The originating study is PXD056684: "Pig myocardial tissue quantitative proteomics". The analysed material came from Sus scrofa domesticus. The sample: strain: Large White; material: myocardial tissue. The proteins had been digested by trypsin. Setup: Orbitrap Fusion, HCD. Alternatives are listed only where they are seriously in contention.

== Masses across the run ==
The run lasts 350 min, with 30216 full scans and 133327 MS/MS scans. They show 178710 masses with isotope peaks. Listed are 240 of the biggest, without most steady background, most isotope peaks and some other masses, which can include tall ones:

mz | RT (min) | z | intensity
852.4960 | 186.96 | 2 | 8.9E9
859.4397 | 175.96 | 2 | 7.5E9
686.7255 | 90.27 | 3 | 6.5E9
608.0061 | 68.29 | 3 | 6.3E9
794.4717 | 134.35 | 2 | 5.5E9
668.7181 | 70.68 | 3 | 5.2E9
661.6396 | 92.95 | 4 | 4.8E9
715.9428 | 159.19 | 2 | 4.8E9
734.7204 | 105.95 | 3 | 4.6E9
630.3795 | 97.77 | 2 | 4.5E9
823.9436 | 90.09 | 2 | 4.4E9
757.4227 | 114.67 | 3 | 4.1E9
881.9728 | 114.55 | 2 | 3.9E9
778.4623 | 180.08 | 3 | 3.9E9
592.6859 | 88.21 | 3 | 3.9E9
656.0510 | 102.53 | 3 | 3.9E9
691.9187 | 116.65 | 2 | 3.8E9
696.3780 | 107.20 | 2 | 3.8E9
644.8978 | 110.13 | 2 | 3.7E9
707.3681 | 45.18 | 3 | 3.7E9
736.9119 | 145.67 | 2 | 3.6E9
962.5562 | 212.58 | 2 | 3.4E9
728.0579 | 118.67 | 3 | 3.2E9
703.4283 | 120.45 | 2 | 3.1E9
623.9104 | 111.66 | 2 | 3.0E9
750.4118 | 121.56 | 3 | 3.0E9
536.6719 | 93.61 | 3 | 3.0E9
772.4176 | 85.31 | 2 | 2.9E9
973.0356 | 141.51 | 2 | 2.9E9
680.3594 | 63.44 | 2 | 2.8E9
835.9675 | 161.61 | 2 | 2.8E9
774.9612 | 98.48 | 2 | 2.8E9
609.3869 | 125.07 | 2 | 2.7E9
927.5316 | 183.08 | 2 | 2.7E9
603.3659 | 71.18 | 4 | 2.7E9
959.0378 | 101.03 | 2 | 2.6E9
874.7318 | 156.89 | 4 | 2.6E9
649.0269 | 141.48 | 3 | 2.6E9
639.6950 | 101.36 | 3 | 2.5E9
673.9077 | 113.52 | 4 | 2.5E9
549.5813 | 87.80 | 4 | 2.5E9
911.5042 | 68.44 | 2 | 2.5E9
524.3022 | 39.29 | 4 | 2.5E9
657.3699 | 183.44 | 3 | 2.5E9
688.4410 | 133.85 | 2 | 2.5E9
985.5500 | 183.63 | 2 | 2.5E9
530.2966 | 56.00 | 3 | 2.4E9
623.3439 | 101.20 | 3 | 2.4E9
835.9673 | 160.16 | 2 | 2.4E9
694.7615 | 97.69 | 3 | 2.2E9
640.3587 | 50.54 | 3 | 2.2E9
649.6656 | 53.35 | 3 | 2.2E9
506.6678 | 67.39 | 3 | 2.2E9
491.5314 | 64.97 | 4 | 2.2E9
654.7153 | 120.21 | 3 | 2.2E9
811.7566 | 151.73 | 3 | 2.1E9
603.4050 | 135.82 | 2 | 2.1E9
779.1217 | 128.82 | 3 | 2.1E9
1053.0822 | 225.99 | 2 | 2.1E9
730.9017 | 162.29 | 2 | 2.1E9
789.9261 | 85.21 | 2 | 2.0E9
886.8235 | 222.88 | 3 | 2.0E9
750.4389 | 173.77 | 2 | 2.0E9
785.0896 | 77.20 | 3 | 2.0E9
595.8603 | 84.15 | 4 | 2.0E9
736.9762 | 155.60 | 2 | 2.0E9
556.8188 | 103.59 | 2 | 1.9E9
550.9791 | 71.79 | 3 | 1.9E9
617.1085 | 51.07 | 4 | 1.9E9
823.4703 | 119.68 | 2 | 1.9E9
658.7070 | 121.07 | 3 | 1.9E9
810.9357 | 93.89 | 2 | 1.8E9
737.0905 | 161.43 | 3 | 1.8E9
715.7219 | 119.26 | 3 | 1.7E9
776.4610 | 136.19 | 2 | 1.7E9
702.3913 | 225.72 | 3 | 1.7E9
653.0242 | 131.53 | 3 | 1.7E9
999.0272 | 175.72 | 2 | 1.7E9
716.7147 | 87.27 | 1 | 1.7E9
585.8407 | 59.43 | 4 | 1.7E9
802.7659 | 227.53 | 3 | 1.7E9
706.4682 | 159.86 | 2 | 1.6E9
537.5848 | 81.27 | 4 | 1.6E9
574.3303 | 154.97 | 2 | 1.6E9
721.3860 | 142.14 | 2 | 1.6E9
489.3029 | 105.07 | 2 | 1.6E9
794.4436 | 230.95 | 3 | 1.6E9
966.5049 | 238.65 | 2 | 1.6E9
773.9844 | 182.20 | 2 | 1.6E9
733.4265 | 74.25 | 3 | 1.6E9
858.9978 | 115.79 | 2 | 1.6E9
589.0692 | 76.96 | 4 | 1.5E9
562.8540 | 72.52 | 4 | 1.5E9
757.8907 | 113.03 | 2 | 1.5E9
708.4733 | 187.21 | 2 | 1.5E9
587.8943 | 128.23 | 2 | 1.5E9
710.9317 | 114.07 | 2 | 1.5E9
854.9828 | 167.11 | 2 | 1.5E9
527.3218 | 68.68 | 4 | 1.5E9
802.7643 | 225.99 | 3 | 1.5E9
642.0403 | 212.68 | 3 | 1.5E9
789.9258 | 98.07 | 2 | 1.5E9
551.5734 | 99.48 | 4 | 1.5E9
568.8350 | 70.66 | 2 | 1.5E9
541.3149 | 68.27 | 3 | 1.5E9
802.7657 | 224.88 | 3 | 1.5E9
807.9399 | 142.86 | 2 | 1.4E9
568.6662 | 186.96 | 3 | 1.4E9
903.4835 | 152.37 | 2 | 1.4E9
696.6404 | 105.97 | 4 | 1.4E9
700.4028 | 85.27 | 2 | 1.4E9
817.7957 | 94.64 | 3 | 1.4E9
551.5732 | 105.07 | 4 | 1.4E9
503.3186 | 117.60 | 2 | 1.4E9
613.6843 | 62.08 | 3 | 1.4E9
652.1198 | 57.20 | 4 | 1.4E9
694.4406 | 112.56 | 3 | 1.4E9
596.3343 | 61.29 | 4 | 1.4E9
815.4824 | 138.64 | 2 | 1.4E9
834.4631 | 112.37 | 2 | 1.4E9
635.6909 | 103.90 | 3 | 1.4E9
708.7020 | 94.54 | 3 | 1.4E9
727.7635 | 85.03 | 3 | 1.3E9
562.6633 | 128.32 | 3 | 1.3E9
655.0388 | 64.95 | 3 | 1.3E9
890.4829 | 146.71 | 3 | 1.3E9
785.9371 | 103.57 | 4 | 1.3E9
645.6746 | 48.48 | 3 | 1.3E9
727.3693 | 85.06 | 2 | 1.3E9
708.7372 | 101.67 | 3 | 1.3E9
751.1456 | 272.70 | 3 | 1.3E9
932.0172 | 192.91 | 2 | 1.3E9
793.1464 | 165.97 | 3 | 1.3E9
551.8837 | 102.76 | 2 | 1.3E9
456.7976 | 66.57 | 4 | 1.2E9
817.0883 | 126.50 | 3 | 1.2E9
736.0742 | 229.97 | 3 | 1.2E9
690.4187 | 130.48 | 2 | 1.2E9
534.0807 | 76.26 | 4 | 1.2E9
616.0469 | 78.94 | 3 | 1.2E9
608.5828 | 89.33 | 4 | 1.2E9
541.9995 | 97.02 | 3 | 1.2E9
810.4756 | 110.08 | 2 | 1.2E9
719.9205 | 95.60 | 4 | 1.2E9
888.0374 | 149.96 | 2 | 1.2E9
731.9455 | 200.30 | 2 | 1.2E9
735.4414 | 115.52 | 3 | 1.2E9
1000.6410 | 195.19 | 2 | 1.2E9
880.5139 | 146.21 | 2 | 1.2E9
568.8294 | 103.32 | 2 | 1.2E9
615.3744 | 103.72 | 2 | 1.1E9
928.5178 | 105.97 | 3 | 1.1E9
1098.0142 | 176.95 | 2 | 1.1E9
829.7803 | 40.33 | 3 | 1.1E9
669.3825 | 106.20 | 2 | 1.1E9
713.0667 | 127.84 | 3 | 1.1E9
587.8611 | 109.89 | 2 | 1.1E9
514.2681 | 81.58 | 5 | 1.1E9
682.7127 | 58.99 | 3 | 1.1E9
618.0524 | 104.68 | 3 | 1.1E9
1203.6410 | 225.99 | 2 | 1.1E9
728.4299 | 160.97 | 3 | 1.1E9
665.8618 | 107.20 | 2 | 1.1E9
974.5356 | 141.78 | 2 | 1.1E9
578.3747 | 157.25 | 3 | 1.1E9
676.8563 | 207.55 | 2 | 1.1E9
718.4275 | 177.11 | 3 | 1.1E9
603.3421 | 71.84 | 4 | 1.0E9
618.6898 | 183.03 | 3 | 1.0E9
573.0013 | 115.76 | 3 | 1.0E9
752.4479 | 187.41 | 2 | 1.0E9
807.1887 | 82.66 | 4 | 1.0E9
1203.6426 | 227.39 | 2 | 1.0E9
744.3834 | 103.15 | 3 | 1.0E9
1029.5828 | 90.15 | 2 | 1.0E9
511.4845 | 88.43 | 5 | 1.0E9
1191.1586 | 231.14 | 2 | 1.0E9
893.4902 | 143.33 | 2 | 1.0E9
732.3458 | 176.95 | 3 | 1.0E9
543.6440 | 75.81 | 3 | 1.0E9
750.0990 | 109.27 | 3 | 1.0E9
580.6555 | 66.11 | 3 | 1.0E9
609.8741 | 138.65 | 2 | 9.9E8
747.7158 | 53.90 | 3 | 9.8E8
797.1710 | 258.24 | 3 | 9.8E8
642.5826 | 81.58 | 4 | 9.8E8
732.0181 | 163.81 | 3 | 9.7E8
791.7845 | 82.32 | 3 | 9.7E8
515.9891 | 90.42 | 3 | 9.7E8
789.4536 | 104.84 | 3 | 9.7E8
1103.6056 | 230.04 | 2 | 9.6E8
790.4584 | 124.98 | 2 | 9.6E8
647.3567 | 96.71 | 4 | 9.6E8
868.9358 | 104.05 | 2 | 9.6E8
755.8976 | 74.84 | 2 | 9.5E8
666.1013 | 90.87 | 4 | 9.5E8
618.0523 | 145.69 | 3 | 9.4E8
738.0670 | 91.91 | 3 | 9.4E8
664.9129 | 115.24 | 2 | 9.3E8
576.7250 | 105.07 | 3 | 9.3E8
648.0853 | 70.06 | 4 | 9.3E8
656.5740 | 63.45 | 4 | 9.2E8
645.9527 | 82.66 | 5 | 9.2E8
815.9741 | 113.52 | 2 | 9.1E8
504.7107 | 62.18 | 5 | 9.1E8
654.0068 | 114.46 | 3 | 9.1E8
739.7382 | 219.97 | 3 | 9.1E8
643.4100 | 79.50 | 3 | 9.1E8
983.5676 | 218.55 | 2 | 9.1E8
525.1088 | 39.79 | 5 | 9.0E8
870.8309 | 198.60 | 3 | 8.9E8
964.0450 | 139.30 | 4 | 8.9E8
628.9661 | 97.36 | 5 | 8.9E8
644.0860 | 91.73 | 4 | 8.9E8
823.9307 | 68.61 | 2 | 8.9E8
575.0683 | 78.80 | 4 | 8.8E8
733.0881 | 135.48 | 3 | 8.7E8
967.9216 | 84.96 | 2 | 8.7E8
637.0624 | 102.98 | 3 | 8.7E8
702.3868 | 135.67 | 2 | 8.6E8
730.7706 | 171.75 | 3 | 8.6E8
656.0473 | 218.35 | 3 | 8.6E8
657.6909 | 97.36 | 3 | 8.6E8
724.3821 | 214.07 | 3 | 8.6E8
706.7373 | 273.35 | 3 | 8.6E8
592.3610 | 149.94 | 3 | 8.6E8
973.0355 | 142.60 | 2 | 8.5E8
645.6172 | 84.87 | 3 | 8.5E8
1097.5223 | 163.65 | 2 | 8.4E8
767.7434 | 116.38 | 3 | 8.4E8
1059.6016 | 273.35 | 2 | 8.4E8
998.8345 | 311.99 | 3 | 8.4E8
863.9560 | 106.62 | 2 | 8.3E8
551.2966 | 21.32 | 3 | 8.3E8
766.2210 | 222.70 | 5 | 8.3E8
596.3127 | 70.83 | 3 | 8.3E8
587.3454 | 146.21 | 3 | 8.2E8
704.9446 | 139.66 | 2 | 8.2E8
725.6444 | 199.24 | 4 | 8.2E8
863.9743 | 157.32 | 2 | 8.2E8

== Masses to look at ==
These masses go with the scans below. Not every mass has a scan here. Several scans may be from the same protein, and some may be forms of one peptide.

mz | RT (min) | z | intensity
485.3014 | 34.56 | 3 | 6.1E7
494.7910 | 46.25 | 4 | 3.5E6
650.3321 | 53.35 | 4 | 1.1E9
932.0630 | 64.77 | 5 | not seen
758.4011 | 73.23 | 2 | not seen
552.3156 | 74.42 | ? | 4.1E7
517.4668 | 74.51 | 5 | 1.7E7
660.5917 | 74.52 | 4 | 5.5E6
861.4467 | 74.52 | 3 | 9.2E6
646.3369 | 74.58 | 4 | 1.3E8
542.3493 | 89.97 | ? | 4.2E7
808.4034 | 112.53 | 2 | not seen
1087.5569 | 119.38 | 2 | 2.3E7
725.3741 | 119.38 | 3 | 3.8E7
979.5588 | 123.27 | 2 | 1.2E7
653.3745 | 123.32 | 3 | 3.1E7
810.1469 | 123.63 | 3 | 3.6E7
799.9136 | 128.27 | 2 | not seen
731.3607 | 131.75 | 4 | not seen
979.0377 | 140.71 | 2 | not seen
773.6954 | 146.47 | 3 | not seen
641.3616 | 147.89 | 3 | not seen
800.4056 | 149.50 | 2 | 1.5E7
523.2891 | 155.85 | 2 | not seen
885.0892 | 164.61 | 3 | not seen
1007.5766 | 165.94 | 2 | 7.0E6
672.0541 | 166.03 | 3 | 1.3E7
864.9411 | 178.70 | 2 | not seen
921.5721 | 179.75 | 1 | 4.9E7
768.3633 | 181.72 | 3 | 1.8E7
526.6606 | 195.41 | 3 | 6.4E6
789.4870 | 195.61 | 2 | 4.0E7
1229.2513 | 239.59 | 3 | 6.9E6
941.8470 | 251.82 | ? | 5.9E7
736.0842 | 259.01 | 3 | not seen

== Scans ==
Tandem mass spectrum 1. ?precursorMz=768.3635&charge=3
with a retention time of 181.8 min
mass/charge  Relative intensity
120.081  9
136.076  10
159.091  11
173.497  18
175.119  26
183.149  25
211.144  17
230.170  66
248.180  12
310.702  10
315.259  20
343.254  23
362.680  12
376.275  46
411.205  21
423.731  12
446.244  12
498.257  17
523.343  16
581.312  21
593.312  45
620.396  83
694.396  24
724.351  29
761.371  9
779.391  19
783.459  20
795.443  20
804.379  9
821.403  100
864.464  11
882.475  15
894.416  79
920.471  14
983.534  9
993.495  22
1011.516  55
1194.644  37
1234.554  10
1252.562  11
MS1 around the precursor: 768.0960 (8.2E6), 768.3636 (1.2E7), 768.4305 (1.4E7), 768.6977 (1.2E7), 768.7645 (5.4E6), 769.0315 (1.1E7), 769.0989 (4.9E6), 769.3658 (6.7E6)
Plausible peptides:
- (tmt)-DTFWDVDGSMVPPEWHR, probability 0.99
Protein: NADH dehydrogenase [ubiquinone] 1 alpha subcomplex subunit 12 (NDUFA12, A0A4X1SJF2)
Peaks accounted for: 175.119 y1+, 498.257 y3+, 724.351 y5+, 362.680 y5++, 821.403 y6+, 411.205 y6++, 920.471 y7+, 446.244 b2+, 593.312 b3+, 779.391 b4+, 894.416 b5+, 1252.562 b9+, 804.379 y6-NH3+, 1234.554 b9-H2O+, 120.081 Imm-F, 159.091 Imm-W, 230.170 intact tag
Likely interfering peptide: (tmt)-STYLTSEPIVAQYPFK(tmt) [z=3] - 376.275 y1+, 523.343 y2+, 581.312 b3+, 620.396 y3+, 694.396 b4+, 783.459 y4+, 795.443 b5+, 882.475 b6+, 1011.516 b7+

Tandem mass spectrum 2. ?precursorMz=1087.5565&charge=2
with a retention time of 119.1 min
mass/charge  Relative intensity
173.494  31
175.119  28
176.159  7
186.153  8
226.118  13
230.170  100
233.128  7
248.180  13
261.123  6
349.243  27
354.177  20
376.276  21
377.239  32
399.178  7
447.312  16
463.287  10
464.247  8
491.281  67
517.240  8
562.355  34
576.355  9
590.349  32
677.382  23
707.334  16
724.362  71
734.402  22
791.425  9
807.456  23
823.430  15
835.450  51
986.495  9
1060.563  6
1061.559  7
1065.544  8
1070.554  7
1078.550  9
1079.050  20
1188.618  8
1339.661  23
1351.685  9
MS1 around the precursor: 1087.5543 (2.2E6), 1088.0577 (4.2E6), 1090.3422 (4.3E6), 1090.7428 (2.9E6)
Plausible peptides:
- (tmt)-FNVSGTPQQYVPYSTTR, probability 0.99
Protein: NADH dehydrogenase [ubiquinone] 1 alpha subcomplex subunit 12 (NDUFA12, A0A4X1SJF2)
Peaks accounted for: 175.119 y1+, 464.247 y4+, 724.362 y6+, 823.430 y7+, 986.495 y8+, 1339.661 y11+, 377.239 b1+, 491.281 b2+, 590.349 b3+, 677.382 b4+, 734.402 b5+, 835.450 b6+, 1060.563 b8+, 1188.618 b9+, 1351.685 b10+, 707.334 y6-NH3+, 349.243 a1+, 463.287 a2+, 562.355 a3+, 807.456 a6+, 1078.550 precursor-H2O++, 1079.050 precursor-NH3++, 226.118 int. PQ, 233.128 int. PY-CO, 261.123 int. PY, 354.177 int. PQQ, 517.240 int. PQQY, 230.170 intact tag, 1061.559 b8+ isotope

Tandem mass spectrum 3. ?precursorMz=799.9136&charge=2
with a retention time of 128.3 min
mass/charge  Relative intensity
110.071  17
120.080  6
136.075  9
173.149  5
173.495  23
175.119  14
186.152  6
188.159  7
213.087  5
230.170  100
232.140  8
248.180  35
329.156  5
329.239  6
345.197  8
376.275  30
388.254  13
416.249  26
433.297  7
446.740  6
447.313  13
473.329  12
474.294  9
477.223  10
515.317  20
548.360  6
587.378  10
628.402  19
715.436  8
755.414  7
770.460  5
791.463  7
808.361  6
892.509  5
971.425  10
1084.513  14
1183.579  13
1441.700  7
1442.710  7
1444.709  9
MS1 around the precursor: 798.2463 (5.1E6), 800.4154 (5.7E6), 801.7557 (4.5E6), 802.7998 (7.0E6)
Plausible peptides:
- (tmt)-WVIYTTEMNGR, probability 0.99
Protein: NADH dehydrogenase [ubiquinone] 1 alpha subcomplex subunit 12 (NDUFA12, A0A4X1SJF2)
Peaks accounted for: 175.119 y1+, 232.140 y2+, 477.223 y4+, 808.361 y7+, 971.425 y8+, 1084.513 y9+, 1183.579 y10+, 416.249 b1+, 515.317 b2+, 628.402 b3+, 791.463 b4+, 892.509 b5+, 329.156 y3-NH3+, 388.254 a1+, 136.075 Imm-Y, 230.170 intact tag

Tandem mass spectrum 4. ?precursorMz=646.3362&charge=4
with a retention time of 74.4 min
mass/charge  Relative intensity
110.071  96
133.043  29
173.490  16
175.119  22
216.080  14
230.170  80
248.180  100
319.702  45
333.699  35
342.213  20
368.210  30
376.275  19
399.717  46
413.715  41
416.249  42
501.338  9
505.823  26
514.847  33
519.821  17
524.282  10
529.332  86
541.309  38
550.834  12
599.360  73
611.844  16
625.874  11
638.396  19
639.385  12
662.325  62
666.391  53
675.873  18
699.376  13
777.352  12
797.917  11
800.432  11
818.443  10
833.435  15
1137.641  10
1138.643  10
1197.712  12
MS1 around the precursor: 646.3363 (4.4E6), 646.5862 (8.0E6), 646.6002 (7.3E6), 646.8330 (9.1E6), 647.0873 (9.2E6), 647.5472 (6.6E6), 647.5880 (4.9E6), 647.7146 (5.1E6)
Plausible peptides:
- (tmt)-WLHC(cam)MTDDPPTTK(tmt)PPTAR, probability 0.90
Protein: NADH dehydrogenase [ubiquinone] 1 alpha subcomplex subunit 12 (NDUFA12, A0A4X1SJF2)
Peaks accounted for: 175.119 y1+, 541.309 y5+, 550.834 y8++, 1197.712 y9+, 599.360 y9++, 416.249 b1+, 529.332 b2+, 666.391 b3+, 333.699 b3++, 413.715 b4++, 524.282 y5-NH3+, 501.338 a2+, 638.396 a3+, 110.071 Imm-H, 133.043 Imm-C(cam), 230.170 intact tag

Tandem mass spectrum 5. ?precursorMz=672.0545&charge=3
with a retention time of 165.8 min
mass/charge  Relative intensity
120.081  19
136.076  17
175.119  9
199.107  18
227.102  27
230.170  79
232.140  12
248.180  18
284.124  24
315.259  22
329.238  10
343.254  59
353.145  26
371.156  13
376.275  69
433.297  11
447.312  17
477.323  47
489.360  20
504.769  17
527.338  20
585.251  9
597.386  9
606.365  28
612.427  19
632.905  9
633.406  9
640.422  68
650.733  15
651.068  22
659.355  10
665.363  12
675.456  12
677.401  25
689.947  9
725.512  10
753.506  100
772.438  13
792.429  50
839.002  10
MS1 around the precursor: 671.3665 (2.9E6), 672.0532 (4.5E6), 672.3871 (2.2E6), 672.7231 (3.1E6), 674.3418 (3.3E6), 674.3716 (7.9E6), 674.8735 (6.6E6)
Plausible peptides:
- (tmt)-IPSLLPEGSVDAETK(tmt), probability 0.99
Protein: Plasminogen activator inhibitor 2 (SERPINB2, F1SMW7)
Peaks accounted for: 376.275 y1+, 477.323 y2+, 606.365 y3+, 677.401 y4+, 792.429 y5+, 343.254 b1+, 527.338 b3+, 640.422 b4+, 753.506 b5+, 315.259 a1+, 612.427 a4+, 725.512 a5+, 199.107 int. PE-CO, 227.102 int. PE, 284.124 int. PEG, 371.156 int. PEGS, 585.251 int. PEGSVD, 230.170 intact tag

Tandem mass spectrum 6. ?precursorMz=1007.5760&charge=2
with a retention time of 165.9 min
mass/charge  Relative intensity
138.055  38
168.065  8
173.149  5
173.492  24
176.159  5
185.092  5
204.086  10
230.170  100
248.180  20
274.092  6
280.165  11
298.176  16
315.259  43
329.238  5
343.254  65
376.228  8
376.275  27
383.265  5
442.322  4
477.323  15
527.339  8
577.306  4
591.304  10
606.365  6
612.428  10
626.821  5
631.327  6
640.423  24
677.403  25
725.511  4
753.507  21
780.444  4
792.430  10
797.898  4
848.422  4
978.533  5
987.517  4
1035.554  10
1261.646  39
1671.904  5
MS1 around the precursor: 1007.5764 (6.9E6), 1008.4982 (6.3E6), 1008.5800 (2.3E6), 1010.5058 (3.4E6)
The same neutral mass as scan 5, at another charge and at about the same time. Shared peaks include scan 5's b3+, b4+, b5+, y1+, y2+, y3+, y4+ and y5+.
Plausible peptides:
- (tmt)-IPSLLPEGSVDAETK(tmt), probability 0.99
Protein: Plasminogen activator inhibitor 2 (SERPINB2, F1SMW7)
Peaks accounted for: 376.275 y1+, 477.323 y2+, 606.365 y3+, 677.403 y4+, 792.430 y5+, 978.533 y7+, 1035.554 y8+, 1261.646 y10+, 631.327 y10++, 1671.904 y14+, 343.254 b1+, 527.339 b3+, 640.423 b4+, 753.507 b5+, 315.259 a1+, 612.428 a4+, 725.511 a5+, 185.092 int. PS, 280.165 int. PSL-H2O, 298.176 int. PSL, 230.170 intact tag

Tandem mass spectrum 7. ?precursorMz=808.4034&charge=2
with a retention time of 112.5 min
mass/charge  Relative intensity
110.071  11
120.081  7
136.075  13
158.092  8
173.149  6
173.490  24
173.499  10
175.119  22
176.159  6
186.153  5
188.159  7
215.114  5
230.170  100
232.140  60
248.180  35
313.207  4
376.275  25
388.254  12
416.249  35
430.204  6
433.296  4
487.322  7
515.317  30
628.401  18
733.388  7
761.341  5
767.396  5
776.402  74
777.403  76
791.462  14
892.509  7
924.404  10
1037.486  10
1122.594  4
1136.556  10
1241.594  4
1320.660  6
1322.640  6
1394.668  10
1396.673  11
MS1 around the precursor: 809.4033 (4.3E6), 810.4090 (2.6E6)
Compared with scan 3, this peptide measures about 16.98 Da heavier. Recurring here: that scan's b1+, b2+, b3+, b4+, b5+, y1+ and y2+.
Plausible peptides:
- (tmt)-WVIYTTEM(ox)N(deam)GR, probability 0.99
Protein: NADH dehydrogenase [ubiquinone] 1 alpha subcomplex subunit 12 (NDUFA12, A0A4X1SJF2)
Peaks accounted for: 175.119 y1+, 232.140 y2+, 416.249 b1+, 515.317 b2+, 628.401 b3+, 791.462 b4+, 892.509 b5+, 1122.594 b7+, 158.092 y1-NH3+, 215.114 y2-NH3+, 430.204 y4-CH4SO+, 761.341 y7-CH4SO+, 924.404 y8-CH4SO+, 1037.486 y9-CH4SO+, 1136.556 y10-CH4SO+, 1320.660 b9-CH4SO+, 388.254 a1+, 487.322 a2+, 776.402 precursor-CH4SO++, 136.075 Imm-Y, 230.170 intact tag

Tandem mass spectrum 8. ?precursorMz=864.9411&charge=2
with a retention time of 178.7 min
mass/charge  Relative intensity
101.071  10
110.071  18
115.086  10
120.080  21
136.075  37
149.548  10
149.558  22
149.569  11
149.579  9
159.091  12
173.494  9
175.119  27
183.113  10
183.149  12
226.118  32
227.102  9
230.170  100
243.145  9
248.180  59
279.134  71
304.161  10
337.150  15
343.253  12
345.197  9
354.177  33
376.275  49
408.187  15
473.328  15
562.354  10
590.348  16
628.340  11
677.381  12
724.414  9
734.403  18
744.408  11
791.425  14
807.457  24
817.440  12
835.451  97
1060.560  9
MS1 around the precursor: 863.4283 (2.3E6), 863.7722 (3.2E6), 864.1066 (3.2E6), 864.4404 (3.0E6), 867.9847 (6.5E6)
Against scan 2, the neutral mass is about 445.23 Da lighter. Shared peaks include that scan's b3+, b4+, b5+, b6+ and b8+. Moved by the same mass: scan 2's y6+ to 279.134 (y2+ here).
Plausible peptides:
- (tmt)-FNVSGTPQQYVPY, probability 0.99
Protein: NADH dehydrogenase [ubiquinone] 1 alpha subcomplex subunit 12 (NDUFA12, A0A4X1SJF2)
Peaks accounted for: 279.134 y2+, 590.348 b3+, 677.381 b4+, 734.403 b5+, 835.451 b6+, 1060.560 b8+, 817.440 b6-H2O+, 562.354 a3+, 807.457 a6+, 354.177 int. PQQ, 101.071 Imm-Q, 120.080 Imm-F, 136.075 Imm-Y, 230.170 intact tag

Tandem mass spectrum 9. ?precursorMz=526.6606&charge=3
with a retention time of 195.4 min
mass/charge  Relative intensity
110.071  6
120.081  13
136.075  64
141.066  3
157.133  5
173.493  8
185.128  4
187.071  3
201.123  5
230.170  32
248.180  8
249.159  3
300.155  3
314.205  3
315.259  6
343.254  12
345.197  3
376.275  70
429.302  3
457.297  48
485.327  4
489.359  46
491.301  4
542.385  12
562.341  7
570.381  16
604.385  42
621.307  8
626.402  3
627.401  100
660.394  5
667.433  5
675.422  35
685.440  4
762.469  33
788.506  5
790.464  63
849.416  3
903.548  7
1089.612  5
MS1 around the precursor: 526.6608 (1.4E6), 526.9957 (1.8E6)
Plausible peptides:
- (tmt)-LNIGYLADLK(tmt), probability 0.99
Protein: Plasminogen activator inhibitor 2 (SERPINB2, F1SMW7)
Peaks accounted for: 376.275 y1+, 489.359 y2+, 604.385 y3+, 675.422 y4+, 788.506 y5+, 343.254 b1+, 457.297 b2+, 570.381 b3+, 627.401 b4+, 790.464 b5+, 903.548 b6+, 1089.612 b8+, 315.259 a1+, 429.302 a2+, 542.385 a3+, 762.469 a5+, 157.133 int. LA-CO, 185.128 int. LA, 187.071 int. AD, 300.155 int. LAD, 136.075 Imm-Y, 230.170 intact tag

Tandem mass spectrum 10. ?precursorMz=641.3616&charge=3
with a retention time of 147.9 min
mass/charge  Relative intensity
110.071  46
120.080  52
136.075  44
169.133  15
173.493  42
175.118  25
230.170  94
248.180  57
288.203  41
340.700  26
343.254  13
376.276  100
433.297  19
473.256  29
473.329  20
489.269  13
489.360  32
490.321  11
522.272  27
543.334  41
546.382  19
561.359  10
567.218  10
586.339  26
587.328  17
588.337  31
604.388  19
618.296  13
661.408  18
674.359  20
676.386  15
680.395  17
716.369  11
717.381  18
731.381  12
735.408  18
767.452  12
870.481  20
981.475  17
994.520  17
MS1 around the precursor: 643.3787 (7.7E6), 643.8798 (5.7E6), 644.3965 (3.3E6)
Plausible peptides:
- (tmt)-FLADQQSEIDGLK(tmt), probability 0.85
Protein: Nucleoprotein TPR (TPR, A0A4X1TT55)
Peaks accounted for: 376.276 y1+, 489.360 y2+, 546.382 y3+, 661.408 y4+, 490.321 b2+, 561.359 b3+, 676.386 b4+, 120.080 Imm-F, 230.170 intact tag
Likely interfering peptide: (tmt)-MGAVFMDAPVSGGVGAAR [z=3] - 175.118 y1+, 489.269 b3+, 587.328 y7+, 588.337 b4+, 674.359 y8+, 735.408 b5+, 870.481 y10+, 981.475 b7+

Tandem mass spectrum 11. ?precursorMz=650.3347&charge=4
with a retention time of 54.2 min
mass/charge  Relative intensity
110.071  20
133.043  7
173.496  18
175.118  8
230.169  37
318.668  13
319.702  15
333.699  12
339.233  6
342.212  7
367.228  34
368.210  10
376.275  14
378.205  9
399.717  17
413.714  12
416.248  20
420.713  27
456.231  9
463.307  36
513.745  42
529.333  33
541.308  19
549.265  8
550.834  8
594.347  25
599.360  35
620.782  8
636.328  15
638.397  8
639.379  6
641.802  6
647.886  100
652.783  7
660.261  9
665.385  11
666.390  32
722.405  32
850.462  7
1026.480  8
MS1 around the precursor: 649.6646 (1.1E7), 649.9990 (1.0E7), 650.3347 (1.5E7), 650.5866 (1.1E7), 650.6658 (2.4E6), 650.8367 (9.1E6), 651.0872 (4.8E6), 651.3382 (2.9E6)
Compared with scan 4, the neutral mass is about 15.99 Da heavier. The peaks in common include that scan's b2+, b3+, b3++, b4++, y1+, y5+, y8++ and y9++.
Plausible peptides:
- (tmt)-WLHC(cam)M(ox)TDDPPTTK(tmt)PPTAR, probability 0.99
Protein: NADH dehydrogenase [ubiquinone] 1 alpha subcomplex subunit 12 (NDUFA12, A0A4X1SJF2)
Peaks accounted for: 175.118 y1+, 541.308 y5+, 550.834 y8++, 599.360 y9++, 647.886 y10++, 416.248 b1+, 529.333 b2+, 666.390 b3+, 333.699 b3++, 413.714 b4++, 652.783 b8++, 639.379 y10-NH3++, 638.397 a3+, 110.071 Imm-H, 133.043 Imm-C(cam), 230.169 intact tag
Likely interfering peptide: (tmt)-HPGDFGADAQGAMSK(tmt) [z=3] - 376.275 y1+, 463.307 y2+, 594.347 y3+, 636.328 b4+, 665.385 y4+, 722.405 y5+, 850.462 y6+, 1026.480 b8+

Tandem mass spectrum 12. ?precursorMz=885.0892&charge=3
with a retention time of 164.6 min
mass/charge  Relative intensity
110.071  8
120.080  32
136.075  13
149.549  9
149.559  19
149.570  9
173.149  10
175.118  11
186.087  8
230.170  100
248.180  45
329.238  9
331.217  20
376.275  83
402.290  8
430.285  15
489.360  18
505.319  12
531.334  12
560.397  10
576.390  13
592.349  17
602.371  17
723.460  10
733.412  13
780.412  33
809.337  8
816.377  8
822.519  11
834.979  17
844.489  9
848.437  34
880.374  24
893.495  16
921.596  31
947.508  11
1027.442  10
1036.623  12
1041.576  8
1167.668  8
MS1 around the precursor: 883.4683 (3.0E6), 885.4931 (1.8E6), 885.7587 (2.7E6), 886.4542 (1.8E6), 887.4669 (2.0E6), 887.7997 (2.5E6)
Plausible peptides:
- (tmt)-MGM(ox)DEAFSQGQANFLGMSEK(tmt) selected as M+1, probability 0.50
- (tmt)-M(ox)GMDEAFSQGQANFLGMSEK(tmt) selected as M+1, probability 0.40
The peaks do not settle the modification site.
Protein: Plasminogen activator inhibitor 2 (SERPINB2, F1SMW7)
Peaks accounted for (first sequence): 376.275 y1+, 505.319 y2+, 592.349 y3+, 780.412 y5+, 893.495 y6+, 809.337 b5+, 880.374 b6+, 1027.442 b7+, 816.377 b6-CH4SO+, 120.080 Imm-F, 230.170 intact tag

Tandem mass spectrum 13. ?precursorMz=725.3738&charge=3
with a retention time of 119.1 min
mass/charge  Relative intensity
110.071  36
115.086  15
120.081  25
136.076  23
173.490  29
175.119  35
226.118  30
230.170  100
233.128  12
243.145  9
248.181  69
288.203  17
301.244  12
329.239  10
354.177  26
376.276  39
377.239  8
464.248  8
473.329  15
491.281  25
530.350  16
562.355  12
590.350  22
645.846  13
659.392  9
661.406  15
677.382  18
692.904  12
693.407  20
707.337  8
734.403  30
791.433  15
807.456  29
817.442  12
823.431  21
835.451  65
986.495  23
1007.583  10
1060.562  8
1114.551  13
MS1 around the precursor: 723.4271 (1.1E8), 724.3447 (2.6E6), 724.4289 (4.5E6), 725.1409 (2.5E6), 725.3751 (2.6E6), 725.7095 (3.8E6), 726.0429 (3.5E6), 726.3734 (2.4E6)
The same neutral mass as scan 2, in a different charge state and at about the same time. Recurring here: that scan's b4+, b5+, b6+, b8+, y1+, y4+, y7+ and y8+.
Plausible peptides:
- (tmt)-FNVSGTPQQYVPYSTTR, probability 0.99
Protein: NADH dehydrogenase [ubiquinone] 1 alpha subcomplex subunit 12 (NDUFA12, A0A4X1SJF2)
Peaks accounted for: 175.119 y1+, 464.248 y4+, 823.431 y7+, 986.495 y8+, 1114.551 y9+, 377.239 b1+, 491.281 b2+, 590.350 b3+, 677.382 b4+, 734.403 b5+, 835.451 b6+, 1060.562 b8+, 707.337 y6-NH3+, 817.442 b6-H2O+, 562.355 a3+, 807.456 a6+, 226.118 int. PQ, 354.177 int. PQQ, 120.081 Imm-F, 136.076 Imm-Y, 230.170 intact tag

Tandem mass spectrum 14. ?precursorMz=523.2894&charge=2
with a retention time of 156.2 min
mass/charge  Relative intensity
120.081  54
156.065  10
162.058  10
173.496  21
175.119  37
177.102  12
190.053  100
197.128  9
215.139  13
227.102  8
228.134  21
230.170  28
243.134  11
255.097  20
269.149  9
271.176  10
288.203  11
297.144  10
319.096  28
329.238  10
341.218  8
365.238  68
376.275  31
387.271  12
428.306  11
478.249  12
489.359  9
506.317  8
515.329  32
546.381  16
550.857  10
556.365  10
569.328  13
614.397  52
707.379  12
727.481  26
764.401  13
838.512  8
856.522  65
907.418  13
Plausible peptides:
- (ac)-M(ox)ELVQVLR, probability 0.99
Protein: NADH dehydrogenase [ubiquinone] 1 alpha subcomplex subunit 12 (NDUFA12, A0A4X1SJF2)
Peaks accounted for: 175.119 y1+, 288.203 y2+, 387.271 y3+, 515.329 y4+, 614.397 y5+, 727.481 y6+, 856.522 y7+, 190.053 b1+, 319.096 b2+, 271.176 y2-NH3+, 838.512 y7-H2O+, 255.097 b2-CH4SO+, 162.058 a1+, 215.139 int. EL-CO, 228.134 int. VQ, 243.134 int. EL, 341.218 int. LVQ

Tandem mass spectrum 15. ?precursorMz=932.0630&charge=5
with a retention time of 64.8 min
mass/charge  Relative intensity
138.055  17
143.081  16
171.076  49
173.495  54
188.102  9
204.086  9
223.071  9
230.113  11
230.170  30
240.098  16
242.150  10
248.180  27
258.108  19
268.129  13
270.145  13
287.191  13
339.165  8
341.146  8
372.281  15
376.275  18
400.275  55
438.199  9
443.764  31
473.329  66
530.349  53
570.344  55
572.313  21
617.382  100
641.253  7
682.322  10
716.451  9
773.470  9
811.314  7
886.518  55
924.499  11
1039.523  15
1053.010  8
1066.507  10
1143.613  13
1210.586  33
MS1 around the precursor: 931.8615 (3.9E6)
Plausible peptides: unassigned

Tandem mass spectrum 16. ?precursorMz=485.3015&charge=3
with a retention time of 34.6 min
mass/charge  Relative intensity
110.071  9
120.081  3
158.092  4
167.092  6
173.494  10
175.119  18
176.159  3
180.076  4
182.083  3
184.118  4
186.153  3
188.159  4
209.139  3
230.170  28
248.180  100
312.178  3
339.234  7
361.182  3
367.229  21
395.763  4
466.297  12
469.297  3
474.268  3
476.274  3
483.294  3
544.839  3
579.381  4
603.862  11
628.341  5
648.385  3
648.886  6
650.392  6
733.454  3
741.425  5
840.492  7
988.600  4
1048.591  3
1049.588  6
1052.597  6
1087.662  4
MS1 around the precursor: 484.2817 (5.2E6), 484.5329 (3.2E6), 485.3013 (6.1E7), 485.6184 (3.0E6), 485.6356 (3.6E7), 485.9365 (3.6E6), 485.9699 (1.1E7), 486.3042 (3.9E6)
Plausible peptides: no reliable match

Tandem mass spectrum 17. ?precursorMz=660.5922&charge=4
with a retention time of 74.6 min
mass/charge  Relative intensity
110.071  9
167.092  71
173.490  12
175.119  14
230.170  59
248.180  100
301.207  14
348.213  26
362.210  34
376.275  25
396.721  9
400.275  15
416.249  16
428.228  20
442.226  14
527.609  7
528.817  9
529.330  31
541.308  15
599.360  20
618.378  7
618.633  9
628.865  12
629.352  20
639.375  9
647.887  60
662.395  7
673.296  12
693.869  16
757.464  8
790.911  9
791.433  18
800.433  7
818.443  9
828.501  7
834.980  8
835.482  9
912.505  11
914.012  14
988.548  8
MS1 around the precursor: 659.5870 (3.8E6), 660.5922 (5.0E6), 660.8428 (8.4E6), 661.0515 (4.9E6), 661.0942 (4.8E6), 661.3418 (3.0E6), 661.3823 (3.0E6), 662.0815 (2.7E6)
Plausible peptides:
- (tmt)-WLH(cam)C(cam)MTDDPPTTK(tmt)PPTAR, probability 0.40
Protein: NADH dehydrogenase [ubiquinone] 1 alpha subcomplex subunit 12 (NDUFA12, A0A4X1SJF2), if the peptide is right
Peaks accounted for: 175.119 y1+, 541.308 y5+, 599.360 y9++, 647.887 y10++, 416.249 b1+, 529.330 b2+, 362.210 b3++, 442.226 b4++, 673.296 b8++, 639.375 y10-NH3++, 110.071 Imm-H, 230.170 intact tag

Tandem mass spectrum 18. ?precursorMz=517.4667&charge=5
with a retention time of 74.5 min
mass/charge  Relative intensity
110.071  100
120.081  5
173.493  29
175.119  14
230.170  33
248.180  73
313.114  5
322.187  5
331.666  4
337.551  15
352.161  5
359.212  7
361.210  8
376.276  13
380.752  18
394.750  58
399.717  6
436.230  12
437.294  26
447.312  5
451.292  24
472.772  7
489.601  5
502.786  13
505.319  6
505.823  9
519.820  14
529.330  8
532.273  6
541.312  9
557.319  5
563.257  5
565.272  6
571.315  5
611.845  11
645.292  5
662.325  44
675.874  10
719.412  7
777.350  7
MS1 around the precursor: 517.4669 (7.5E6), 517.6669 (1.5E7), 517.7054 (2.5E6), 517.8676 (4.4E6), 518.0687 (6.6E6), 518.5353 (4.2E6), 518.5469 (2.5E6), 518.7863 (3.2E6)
Plausible peptides:
- (tmt)-WLHC(cam)MTDDPPTTK(tmt)PPTAR selected as M+1, probability 0.20
- (tmt)-QEREAETASRLMNDFAEK(tmt), probability 0.10
The fragments do not clearly separate these candidates.
Protein: NADH dehydrogenase [ubiquinone] 1 alpha subcomplex subunit 12 (NDUFA12, A0A4X1SJF2), if the peptide is right
Peaks accounted for (first sequence): 175.119 y1+, 541.312 y5+, 529.330 b2+, 110.071 Imm-H, 230.170 intact tag

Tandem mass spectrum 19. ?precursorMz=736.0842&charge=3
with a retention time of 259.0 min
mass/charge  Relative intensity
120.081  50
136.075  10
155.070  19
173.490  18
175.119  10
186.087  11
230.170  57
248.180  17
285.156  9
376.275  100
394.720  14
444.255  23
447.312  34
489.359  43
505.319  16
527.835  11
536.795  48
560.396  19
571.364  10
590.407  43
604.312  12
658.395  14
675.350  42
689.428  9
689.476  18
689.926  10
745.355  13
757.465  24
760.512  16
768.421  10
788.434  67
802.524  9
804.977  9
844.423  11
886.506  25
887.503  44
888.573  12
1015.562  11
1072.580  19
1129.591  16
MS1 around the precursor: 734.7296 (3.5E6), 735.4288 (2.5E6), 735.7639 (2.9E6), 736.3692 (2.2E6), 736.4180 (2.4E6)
Plausible peptides:
- (tmt)-LLDSVEQDFQLEIAK(tmt), probability 0.99
Protein: Twinfilin actin binding protein 2 (TWF2, A0A5G2Q7I8)
Peaks accounted for: 376.275 y1+, 447.312 y2+, 560.396 y3+, 802.524 y5+, 571.364 b3+, 658.395 b4+, 757.465 b5+, 886.506 b6+, 1129.591 b8+, 120.081 Imm-F, 230.170 intact tag
Likely interfering peptide: (tmt)-STGEALVQGLMGAAVTLK(tmt) [z=3] - 489.359 y2+, 590.407 y3+, 604.312 b4+, 675.350 b5+, 689.476 y4+, 760.512 y5+, 788.434 b6+, 887.503 b7+, 888.573 y7+, 1015.562 b8+, 1072.580 b9+

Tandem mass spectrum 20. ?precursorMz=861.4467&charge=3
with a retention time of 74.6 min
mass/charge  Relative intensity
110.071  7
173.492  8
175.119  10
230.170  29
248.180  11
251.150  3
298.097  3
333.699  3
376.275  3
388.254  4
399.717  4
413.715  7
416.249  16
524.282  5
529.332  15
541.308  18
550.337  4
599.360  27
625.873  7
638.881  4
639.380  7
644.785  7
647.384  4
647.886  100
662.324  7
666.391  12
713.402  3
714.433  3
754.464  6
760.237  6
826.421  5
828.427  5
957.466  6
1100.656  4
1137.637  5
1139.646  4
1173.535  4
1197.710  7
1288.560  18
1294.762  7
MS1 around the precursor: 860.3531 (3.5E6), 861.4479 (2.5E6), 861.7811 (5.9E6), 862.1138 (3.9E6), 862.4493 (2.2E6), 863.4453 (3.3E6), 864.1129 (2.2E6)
The same neutral mass as scan 4, in a different charge state and at about the same time. Shared peaks include that scan's b2+, b3+, b3++, b4++, y1+, y5+, y9+ and y9++.
Plausible peptides:
- (tmt)-WLHC(cam)MTDDPPTTK(tmt)PPTAR, probability 0.99
Protein: NADH dehydrogenase [ubiquinone] 1 alpha subcomplex subunit 12 (NDUFA12, A0A4X1SJF2)
Peaks accounted for: 175.119 y1+, 541.308 y5+, 1100.656 y8+, 1197.710 y9+, 599.360 y9++, 1294.762 y10+, 647.886 y10++, 416.249 b1+, 529.332 b2+, 666.391 b3+, 333.699 b3++, 826.421 b4+, 413.715 b4++, 957.466 b5+, 1173.535 b7+, 1288.560 b8+, 644.785 b8++, 524.282 y5-NH3+, 638.881 y10-H2O++, 388.254 a1+, 251.150 int. LH, 298.097 int. HC(cam), 754.464 int. PPTTK(tmt), 110.071 Imm-H, 230.170 intact tag

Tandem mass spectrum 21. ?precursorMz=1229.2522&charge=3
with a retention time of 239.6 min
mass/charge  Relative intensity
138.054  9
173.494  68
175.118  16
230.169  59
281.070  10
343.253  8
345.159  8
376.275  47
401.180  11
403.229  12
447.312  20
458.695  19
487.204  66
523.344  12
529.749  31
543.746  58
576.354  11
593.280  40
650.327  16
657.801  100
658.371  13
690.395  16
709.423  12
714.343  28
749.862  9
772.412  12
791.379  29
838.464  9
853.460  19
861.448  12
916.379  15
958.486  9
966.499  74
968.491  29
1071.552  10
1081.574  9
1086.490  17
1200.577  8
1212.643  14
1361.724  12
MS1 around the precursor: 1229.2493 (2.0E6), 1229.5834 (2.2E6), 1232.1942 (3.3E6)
Plausible peptides: not identified
A peptide near this m/z would explain some peaks: (tmt)-SQNVNEGQNVLFSC(cam)EISGEPSPEIEWFK(tmt) [z=3] - 376.275 y1+, 523.344 y2+, 658.371 b4+, 709.423 y3+, 772.412 b5+, 838.464 y4+, 1200.577 b9+, 1361.724 y9+

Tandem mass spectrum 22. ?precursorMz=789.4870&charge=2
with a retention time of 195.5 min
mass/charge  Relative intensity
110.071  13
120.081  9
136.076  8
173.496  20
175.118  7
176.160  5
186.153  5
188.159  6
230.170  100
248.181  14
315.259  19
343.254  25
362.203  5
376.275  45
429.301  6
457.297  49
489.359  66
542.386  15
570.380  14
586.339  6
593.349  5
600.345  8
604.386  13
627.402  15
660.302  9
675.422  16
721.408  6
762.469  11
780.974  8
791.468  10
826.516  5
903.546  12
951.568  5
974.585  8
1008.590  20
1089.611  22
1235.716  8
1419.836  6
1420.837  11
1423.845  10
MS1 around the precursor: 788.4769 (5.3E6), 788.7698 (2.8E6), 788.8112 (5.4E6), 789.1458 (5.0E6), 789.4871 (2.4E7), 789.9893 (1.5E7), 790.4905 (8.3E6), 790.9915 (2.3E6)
The same neutral mass as scan 9, in a different charge state and at about the same time. The peaks in common include scan 9's b3+, b4+, b6+, b8+, y1+, y2+, y3+ and y4+.
Plausible peptides:
- (tmt)-LNIGYLADLK(tmt), probability 0.99
Protein: Plasminogen activator inhibitor 2 (SERPINB2, F1SMW7)
Peaks accounted for: 376.275 y1+, 489.359 y2+, 604.386 y3+, 675.422 y4+, 951.568 y6+, 1008.590 y7+, 1235.716 y9+, 343.254 b1+, 457.297 b2+, 570.380 b3+, 627.402 b4+, 903.546 b6+, 974.585 b7+, 1089.611 b8+, 315.259 a1+, 429.301 a2+, 542.386 a3+, 780.974 precursor-NH3++, 136.076 Imm-Y, 230.170 intact tag

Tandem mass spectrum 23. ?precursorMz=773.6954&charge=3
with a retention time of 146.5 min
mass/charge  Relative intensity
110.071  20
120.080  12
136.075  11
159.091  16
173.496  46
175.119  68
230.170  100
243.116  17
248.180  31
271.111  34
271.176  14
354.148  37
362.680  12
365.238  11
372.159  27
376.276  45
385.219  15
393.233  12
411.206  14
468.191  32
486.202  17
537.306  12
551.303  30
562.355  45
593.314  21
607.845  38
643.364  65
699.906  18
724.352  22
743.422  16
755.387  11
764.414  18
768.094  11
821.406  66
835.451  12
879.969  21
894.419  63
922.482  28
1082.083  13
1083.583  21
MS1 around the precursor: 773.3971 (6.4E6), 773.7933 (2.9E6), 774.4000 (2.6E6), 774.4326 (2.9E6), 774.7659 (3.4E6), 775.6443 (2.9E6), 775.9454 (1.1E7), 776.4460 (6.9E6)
Compared with scan 1, the neutral mass is about 16.00 Da heavier. Recurring here: scan 1's b3+, b5+, y1+, y5+, y5++, y6+ and y6++.
Plausible peptides:
- (tmt)-DTFWDVDGSM(ox)VPPEWHR, probability 0.90
Protein: NADH dehydrogenase [ubiquinone] 1 alpha subcomplex subunit 12 (NDUFA12, A0A4X1SJF2)
Peaks accounted for: 175.119 y1+, 724.352 y5+, 362.680 y5++, 821.406 y6+, 411.206 y6++, 593.314 b3+, 894.419 b5+, 110.071 Imm-H, 120.080 Imm-F, 159.091 Imm-W, 230.170 intact tag

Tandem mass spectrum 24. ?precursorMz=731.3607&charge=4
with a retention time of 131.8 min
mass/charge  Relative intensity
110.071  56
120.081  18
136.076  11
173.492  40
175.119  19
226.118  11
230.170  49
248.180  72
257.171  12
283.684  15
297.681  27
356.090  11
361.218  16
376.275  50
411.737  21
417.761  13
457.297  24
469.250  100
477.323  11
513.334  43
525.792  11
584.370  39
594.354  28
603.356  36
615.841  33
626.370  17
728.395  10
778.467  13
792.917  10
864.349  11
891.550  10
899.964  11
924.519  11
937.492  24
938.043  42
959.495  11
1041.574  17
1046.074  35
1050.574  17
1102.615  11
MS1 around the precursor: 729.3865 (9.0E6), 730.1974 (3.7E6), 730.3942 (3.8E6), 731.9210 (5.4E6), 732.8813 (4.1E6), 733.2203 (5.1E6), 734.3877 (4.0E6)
Plausible peptides:
- (tmt)-K(tmt)YYSTEPQEVDFLEC(cam)AEEAR, probability 0.90
Protein: Plasminogen activator inhibitor 2 (SERPINB2, F1SMW7)
Peaks accounted for: 175.119 y1+, 864.349 y7+, 615.841 b6++, 728.395 b8++, 792.917 b9++, 899.964 b11++, 120.081 Imm-F, 136.076 Imm-Y, 230.170 intact tag

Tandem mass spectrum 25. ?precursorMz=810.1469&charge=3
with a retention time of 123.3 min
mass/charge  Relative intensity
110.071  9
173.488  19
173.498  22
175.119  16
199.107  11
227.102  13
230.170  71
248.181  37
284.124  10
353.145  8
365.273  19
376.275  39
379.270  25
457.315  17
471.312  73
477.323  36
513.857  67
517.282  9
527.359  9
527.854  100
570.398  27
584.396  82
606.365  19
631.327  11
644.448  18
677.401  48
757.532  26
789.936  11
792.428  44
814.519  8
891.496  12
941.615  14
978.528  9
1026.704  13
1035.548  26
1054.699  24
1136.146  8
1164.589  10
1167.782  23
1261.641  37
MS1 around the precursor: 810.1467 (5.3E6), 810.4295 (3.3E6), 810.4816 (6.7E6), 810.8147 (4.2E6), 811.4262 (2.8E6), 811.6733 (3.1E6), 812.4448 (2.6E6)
Relative to scan 5, the neutral mass is about 414.28 Da heavier. The peaks in common include that scan's y1+, y2+, y3+, y4+ and y5+. Moved by the same mass: scan 5's b1+ to 757.532 (b3+ here), b3+ to 941.615 (b5+ here), b4+ to 1054.699 (b6+ here), b5+ to 1167.782 (b7+ here).
Plausible peptides:
- (tmt)-GK(tmt)IPSLLPEGSVDAETK(tmt), probability 0.99
Protein: Plasminogen activator inhibitor 2 (SERPINB2, F1SMW7)
Peaks accounted for: 376.275 y1+, 477.323 y2+, 606.365 y3+, 677.401 y4+, 792.428 y5+, 891.496 y6+, 978.528 y7+, 1035.548 y8+, 1164.589 y9+, 1261.641 y10+, 631.327 y10++, 644.448 b2+, 757.532 b3+, 379.270 b3++, 941.615 b5+, 471.312 b5++, 1054.699 b6+, 527.854 b6++, 1167.782 b7+, 584.396 b7++, 1026.704 a6+, 199.107 int. PE-CO, 227.102 int. PE, 284.124 int. PEG, 230.170 intact tag

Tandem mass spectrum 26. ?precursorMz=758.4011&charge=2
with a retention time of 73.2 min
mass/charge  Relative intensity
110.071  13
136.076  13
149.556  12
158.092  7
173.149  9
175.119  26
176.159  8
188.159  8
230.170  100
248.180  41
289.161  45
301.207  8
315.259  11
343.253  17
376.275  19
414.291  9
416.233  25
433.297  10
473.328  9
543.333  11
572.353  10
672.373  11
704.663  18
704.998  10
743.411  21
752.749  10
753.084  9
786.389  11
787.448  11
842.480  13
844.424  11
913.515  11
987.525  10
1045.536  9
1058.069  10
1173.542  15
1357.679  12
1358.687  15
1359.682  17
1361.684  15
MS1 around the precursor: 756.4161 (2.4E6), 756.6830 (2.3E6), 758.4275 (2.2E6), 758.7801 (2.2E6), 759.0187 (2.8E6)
Plausible peptides:
- (tmt)-LAEEAVAAAGDGGR, probability 0.99
Protein: EEF1A lysine methyltransferase 1 (XPO4, A0A8D1FWZ1)
Peaks accounted for: 175.119 y1+, 289.161 y3+, 844.424 y10+, 1173.542 y13+, 343.253 b1+, 414.291 b2+, 543.333 b3+, 672.373 b4+, 743.411 b5+, 842.480 b6+, 913.515 b7+, 158.092 y1-NH3+, 315.259 a1+, 230.170 intact tag

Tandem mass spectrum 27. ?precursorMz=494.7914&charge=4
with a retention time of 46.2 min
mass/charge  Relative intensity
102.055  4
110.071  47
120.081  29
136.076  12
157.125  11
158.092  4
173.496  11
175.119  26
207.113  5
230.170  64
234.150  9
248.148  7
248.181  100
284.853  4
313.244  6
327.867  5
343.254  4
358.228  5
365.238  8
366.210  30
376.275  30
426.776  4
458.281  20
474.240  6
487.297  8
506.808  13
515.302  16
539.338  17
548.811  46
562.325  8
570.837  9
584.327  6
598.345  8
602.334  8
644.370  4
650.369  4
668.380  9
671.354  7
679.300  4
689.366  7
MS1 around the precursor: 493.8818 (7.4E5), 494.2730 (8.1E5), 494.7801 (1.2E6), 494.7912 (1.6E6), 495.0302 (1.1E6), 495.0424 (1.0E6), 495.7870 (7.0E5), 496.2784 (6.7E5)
Plausible peptides:
- (tmt)-QHK(tmt)EDVLEYK(tmt), probability 0.99
Protein: NADH dehydrogenase [ubiquinone] 1 subunit C1, mitochondrial (A0A8D0MDB5)
Peaks accounted for: 376.275 y1+, 539.338 y2+, 668.380 y3+, 358.228 b1+, 248.148 b2++, 426.776 b3++, 284.853 b3+++, 327.867 b4+++, 548.811 b5++, 366.210 b5+++, 598.345 b6++, 650.369 y3-H2O+, 584.327 int. K(tmt)ED-H2O, 602.334 int. K(tmt)ED, 102.055 Imm-E, 110.071 Imm-H, 136.076 Imm-Y, 230.170 intact tag

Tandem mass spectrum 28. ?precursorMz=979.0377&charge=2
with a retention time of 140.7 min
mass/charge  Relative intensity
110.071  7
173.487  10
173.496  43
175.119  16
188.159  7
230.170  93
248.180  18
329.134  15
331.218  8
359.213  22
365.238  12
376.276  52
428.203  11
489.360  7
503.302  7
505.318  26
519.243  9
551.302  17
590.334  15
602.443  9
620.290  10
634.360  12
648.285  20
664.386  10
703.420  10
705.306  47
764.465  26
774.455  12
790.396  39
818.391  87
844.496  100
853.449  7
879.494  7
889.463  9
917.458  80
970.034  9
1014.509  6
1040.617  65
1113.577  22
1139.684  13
Plausible peptides:
- (tmt)-EC(cam)EGIVPVPLEEK(tmt), probability 0.99
Protein: Small ribosomal subunit protein bS6m (A0A4X1TSM9)
Peaks accounted for: 376.276 y1+, 505.318 y2+, 634.360 y3+, 844.496 y5+, 1040.617 y7+, 1139.684 y8+, 359.213 b1+, 519.243 b2+, 648.285 b3+, 705.306 b4+, 818.391 b5+, 917.458 b6+, 1014.509 b7+, 1113.577 b8+, 331.218 a1+, 620.290 a3+, 790.396 a5+, 889.463 a6+, 970.034 precursor-H2O++, 230.170 intact tag

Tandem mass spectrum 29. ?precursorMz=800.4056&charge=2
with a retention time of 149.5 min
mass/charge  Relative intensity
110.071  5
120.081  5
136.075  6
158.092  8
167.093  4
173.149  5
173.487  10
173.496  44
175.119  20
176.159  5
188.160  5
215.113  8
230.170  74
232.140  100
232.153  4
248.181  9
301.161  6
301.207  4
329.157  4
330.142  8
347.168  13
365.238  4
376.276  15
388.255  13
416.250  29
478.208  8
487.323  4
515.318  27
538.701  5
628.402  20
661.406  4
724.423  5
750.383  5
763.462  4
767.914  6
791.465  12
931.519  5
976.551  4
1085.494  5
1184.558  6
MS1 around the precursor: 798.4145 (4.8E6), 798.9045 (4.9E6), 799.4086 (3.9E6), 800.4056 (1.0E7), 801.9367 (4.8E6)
Compared with scan 3, the neutral mass is about 0.98 Da heavier. The peaks in common include scan 3's b1+, b2+, b3+, b4+, y1+ and y2+. Shifted by that mass: that scan's y4+ to 478.208, y9+ to 1085.494, y10+ to 1184.558.
Plausible peptides:
- (tmt)-WVIYTTEMN(deam)GR, probability 0.99
Protein: NADH dehydrogenase [ubiquinone] 1 alpha subcomplex subunit 12 (NDUFA12, A0A4X1SJF2)
Peaks accounted for: 175.119 y1+, 232.140 y2+, 347.168 y3+, 478.208 y4+, 1085.494 y9+, 1184.558 y10+, 416.250 b1+, 515.318 b2+, 628.402 b3+, 791.465 b4+, 158.092 y1-NH3+, 215.113 y2-NH3+, 329.157 y3-H2O+, 330.142 y3-NH3+, 388.255 a1+, 487.323 a2+, 136.075 Imm-Y, 230.170 intact tag

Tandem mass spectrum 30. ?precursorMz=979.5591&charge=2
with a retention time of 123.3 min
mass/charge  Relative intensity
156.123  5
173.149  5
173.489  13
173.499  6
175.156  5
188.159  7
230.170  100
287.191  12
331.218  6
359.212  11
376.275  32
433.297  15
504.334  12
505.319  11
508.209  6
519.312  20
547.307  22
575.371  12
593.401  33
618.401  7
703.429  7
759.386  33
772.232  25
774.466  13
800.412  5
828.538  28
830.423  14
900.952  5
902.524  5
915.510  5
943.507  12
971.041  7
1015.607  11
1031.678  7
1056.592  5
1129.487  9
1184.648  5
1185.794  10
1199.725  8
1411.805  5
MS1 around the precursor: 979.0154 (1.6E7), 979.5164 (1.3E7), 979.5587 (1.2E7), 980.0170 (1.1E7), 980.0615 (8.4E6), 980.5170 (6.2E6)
Plausible peptides:
- (tmt)-GPYPDAILQAQAAGK(tmt), probability 0.99
Protein: Plasminogen activator inhibitor 2 (SERPINB2, F1SMW7)
Peaks accounted for: 376.275 y1+, 433.297 y2+, 504.334 y3+, 575.371 y4+, 703.429 y5+, 774.466 y6+, 902.524 y7+, 1015.607 y8+, 1199.725 y10+, 1411.805 y12+, 287.191 b1+, 547.307 b3+, 759.386 b5+, 830.423 b6+, 943.507 b7+, 1056.592 b8+, 1184.648 b9+, 519.312 a3+, 915.510 a7+, 971.041 precursor-NH3++, 230.170 intact tag

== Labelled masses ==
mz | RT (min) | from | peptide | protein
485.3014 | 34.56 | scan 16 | unknown | -
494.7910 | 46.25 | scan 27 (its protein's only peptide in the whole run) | (tmt)-QHK(tmt)EDVLEYK(tmt) | NADH dehydrogenase [ubiquinone] 1 subunit C1, mitochondrial (A0A8D0MDB5) (rests on one peptide)
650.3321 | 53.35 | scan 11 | (tmt)-WLHC(cam)M(ox)TDDPPTTK(tmt)PPTAR | NDUFA12
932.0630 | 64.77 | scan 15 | unknown | -
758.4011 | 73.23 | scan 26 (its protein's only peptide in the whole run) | (tmt)-LAEEAVAAAGDGGR | XPO4 (rests on one peptide)
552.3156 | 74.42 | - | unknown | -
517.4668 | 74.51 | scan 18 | (tmt)-WLHC(cam)MTDDPPTTK(tmt)PPTAR selected as M+1 (only a guess) | NDUFA12, if the peptide is right
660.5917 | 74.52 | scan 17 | (tmt)-WLH(cam)C(cam)MTDDPPTTK(tmt)PPTAR (only a guess) | NDUFA12, if the peptide is right
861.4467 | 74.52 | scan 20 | (tmt)-WLHC(cam)MTDDPPTTK(tmt)PPTAR | NDUFA12
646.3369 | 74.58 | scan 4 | (tmt)-WLHC(cam)MTDDPPTTK(tmt)PPTAR | NDUFA12
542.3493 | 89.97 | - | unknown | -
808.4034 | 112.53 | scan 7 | (tmt)-WVIYTTEM(ox)N(deam)GR | NDUFA12
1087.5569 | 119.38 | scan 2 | (tmt)-FNVSGTPQQYVPYSTTR | NDUFA12
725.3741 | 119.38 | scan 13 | (tmt)-FNVSGTPQQYVPYSTTR | NDUFA12
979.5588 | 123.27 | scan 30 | (tmt)-GPYPDAILQAQAAGK(tmt) | SERPINB2
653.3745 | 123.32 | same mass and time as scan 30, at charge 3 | (tmt)-GPYPDAILQAQAAGK(tmt) | SERPINB2
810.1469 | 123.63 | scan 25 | (tmt)-GK(tmt)IPSLLPEGSVDAETK(tmt) | SERPINB2
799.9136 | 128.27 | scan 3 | (tmt)-WVIYTTEMNGR | NDUFA12
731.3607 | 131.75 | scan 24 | (tmt)-K(tmt)YYSTEPQEVDFLEC(cam)AEEAR | SERPINB2
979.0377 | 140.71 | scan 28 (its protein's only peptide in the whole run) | (tmt)-EC(cam)EGIVPVPLEEK(tmt) | Small ribosomal subunit protein bS6m (A0A4X1TSM9) (rests on one peptide)
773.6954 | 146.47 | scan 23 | (tmt)-DTFWDVDGSM(ox)VPPEWHR | NDUFA12
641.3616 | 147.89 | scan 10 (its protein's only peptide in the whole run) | (tmt)-FLADQQSEIDGLK(tmt) | TPR (rests on one peptide)
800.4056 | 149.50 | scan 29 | (tmt)-WVIYTTEMN(deam)GR | NDUFA12
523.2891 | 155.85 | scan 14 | (ac)-M(ox)ELVQVLR | NDUFA12
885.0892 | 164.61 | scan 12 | (tmt)-MGM(ox)DEAFSQGQANFLGMSEK(tmt) selected as M+1 (site uncertain) | SERPINB2
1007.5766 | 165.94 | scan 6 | (tmt)-IPSLLPEGSVDAETK(tmt) | SERPINB2
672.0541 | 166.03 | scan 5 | (tmt)-IPSLLPEGSVDAETK(tmt) | SERPINB2
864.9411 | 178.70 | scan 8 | (tmt)-FNVSGTPQQYVPY | NDUFA12
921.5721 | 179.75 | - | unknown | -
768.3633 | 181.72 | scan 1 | (tmt)-DTFWDVDGSMVPPEWHR | NDUFA12
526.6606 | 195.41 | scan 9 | (tmt)-LNIGYLADLK(tmt) | SERPINB2
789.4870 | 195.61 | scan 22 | (tmt)-LNIGYLADLK(tmt) | SERPINB2
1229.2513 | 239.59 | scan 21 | unknown | -
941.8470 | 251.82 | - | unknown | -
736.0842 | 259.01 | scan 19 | (tmt)-LLDSVEQDFQLEIAK(tmt) | TWF2

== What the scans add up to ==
- Scans 1, 2, 3, 4, 7, 8, 11, 13, 14, 20, 23 and 29: 6 peptides of NADH dehydrogenase [ubiquinone] 1 alpha subcomplex subunit 12 (NDUFA12, A0A4X1SJF2). These scans cover residues 1-8, 61-106 and 115-131 of its 145 residues. Scans 17 and 18 may belong here too.
- Scans 5, 6, 9, 12, 22, 24, 25 and 30: 6 peptides of Plasminogen activator inhibitor 2 (SERPINB2, F1SMW7). These scans cover residues 113-127, 172-191, 204-220, 266-275 and 352-371 of its 440 residues.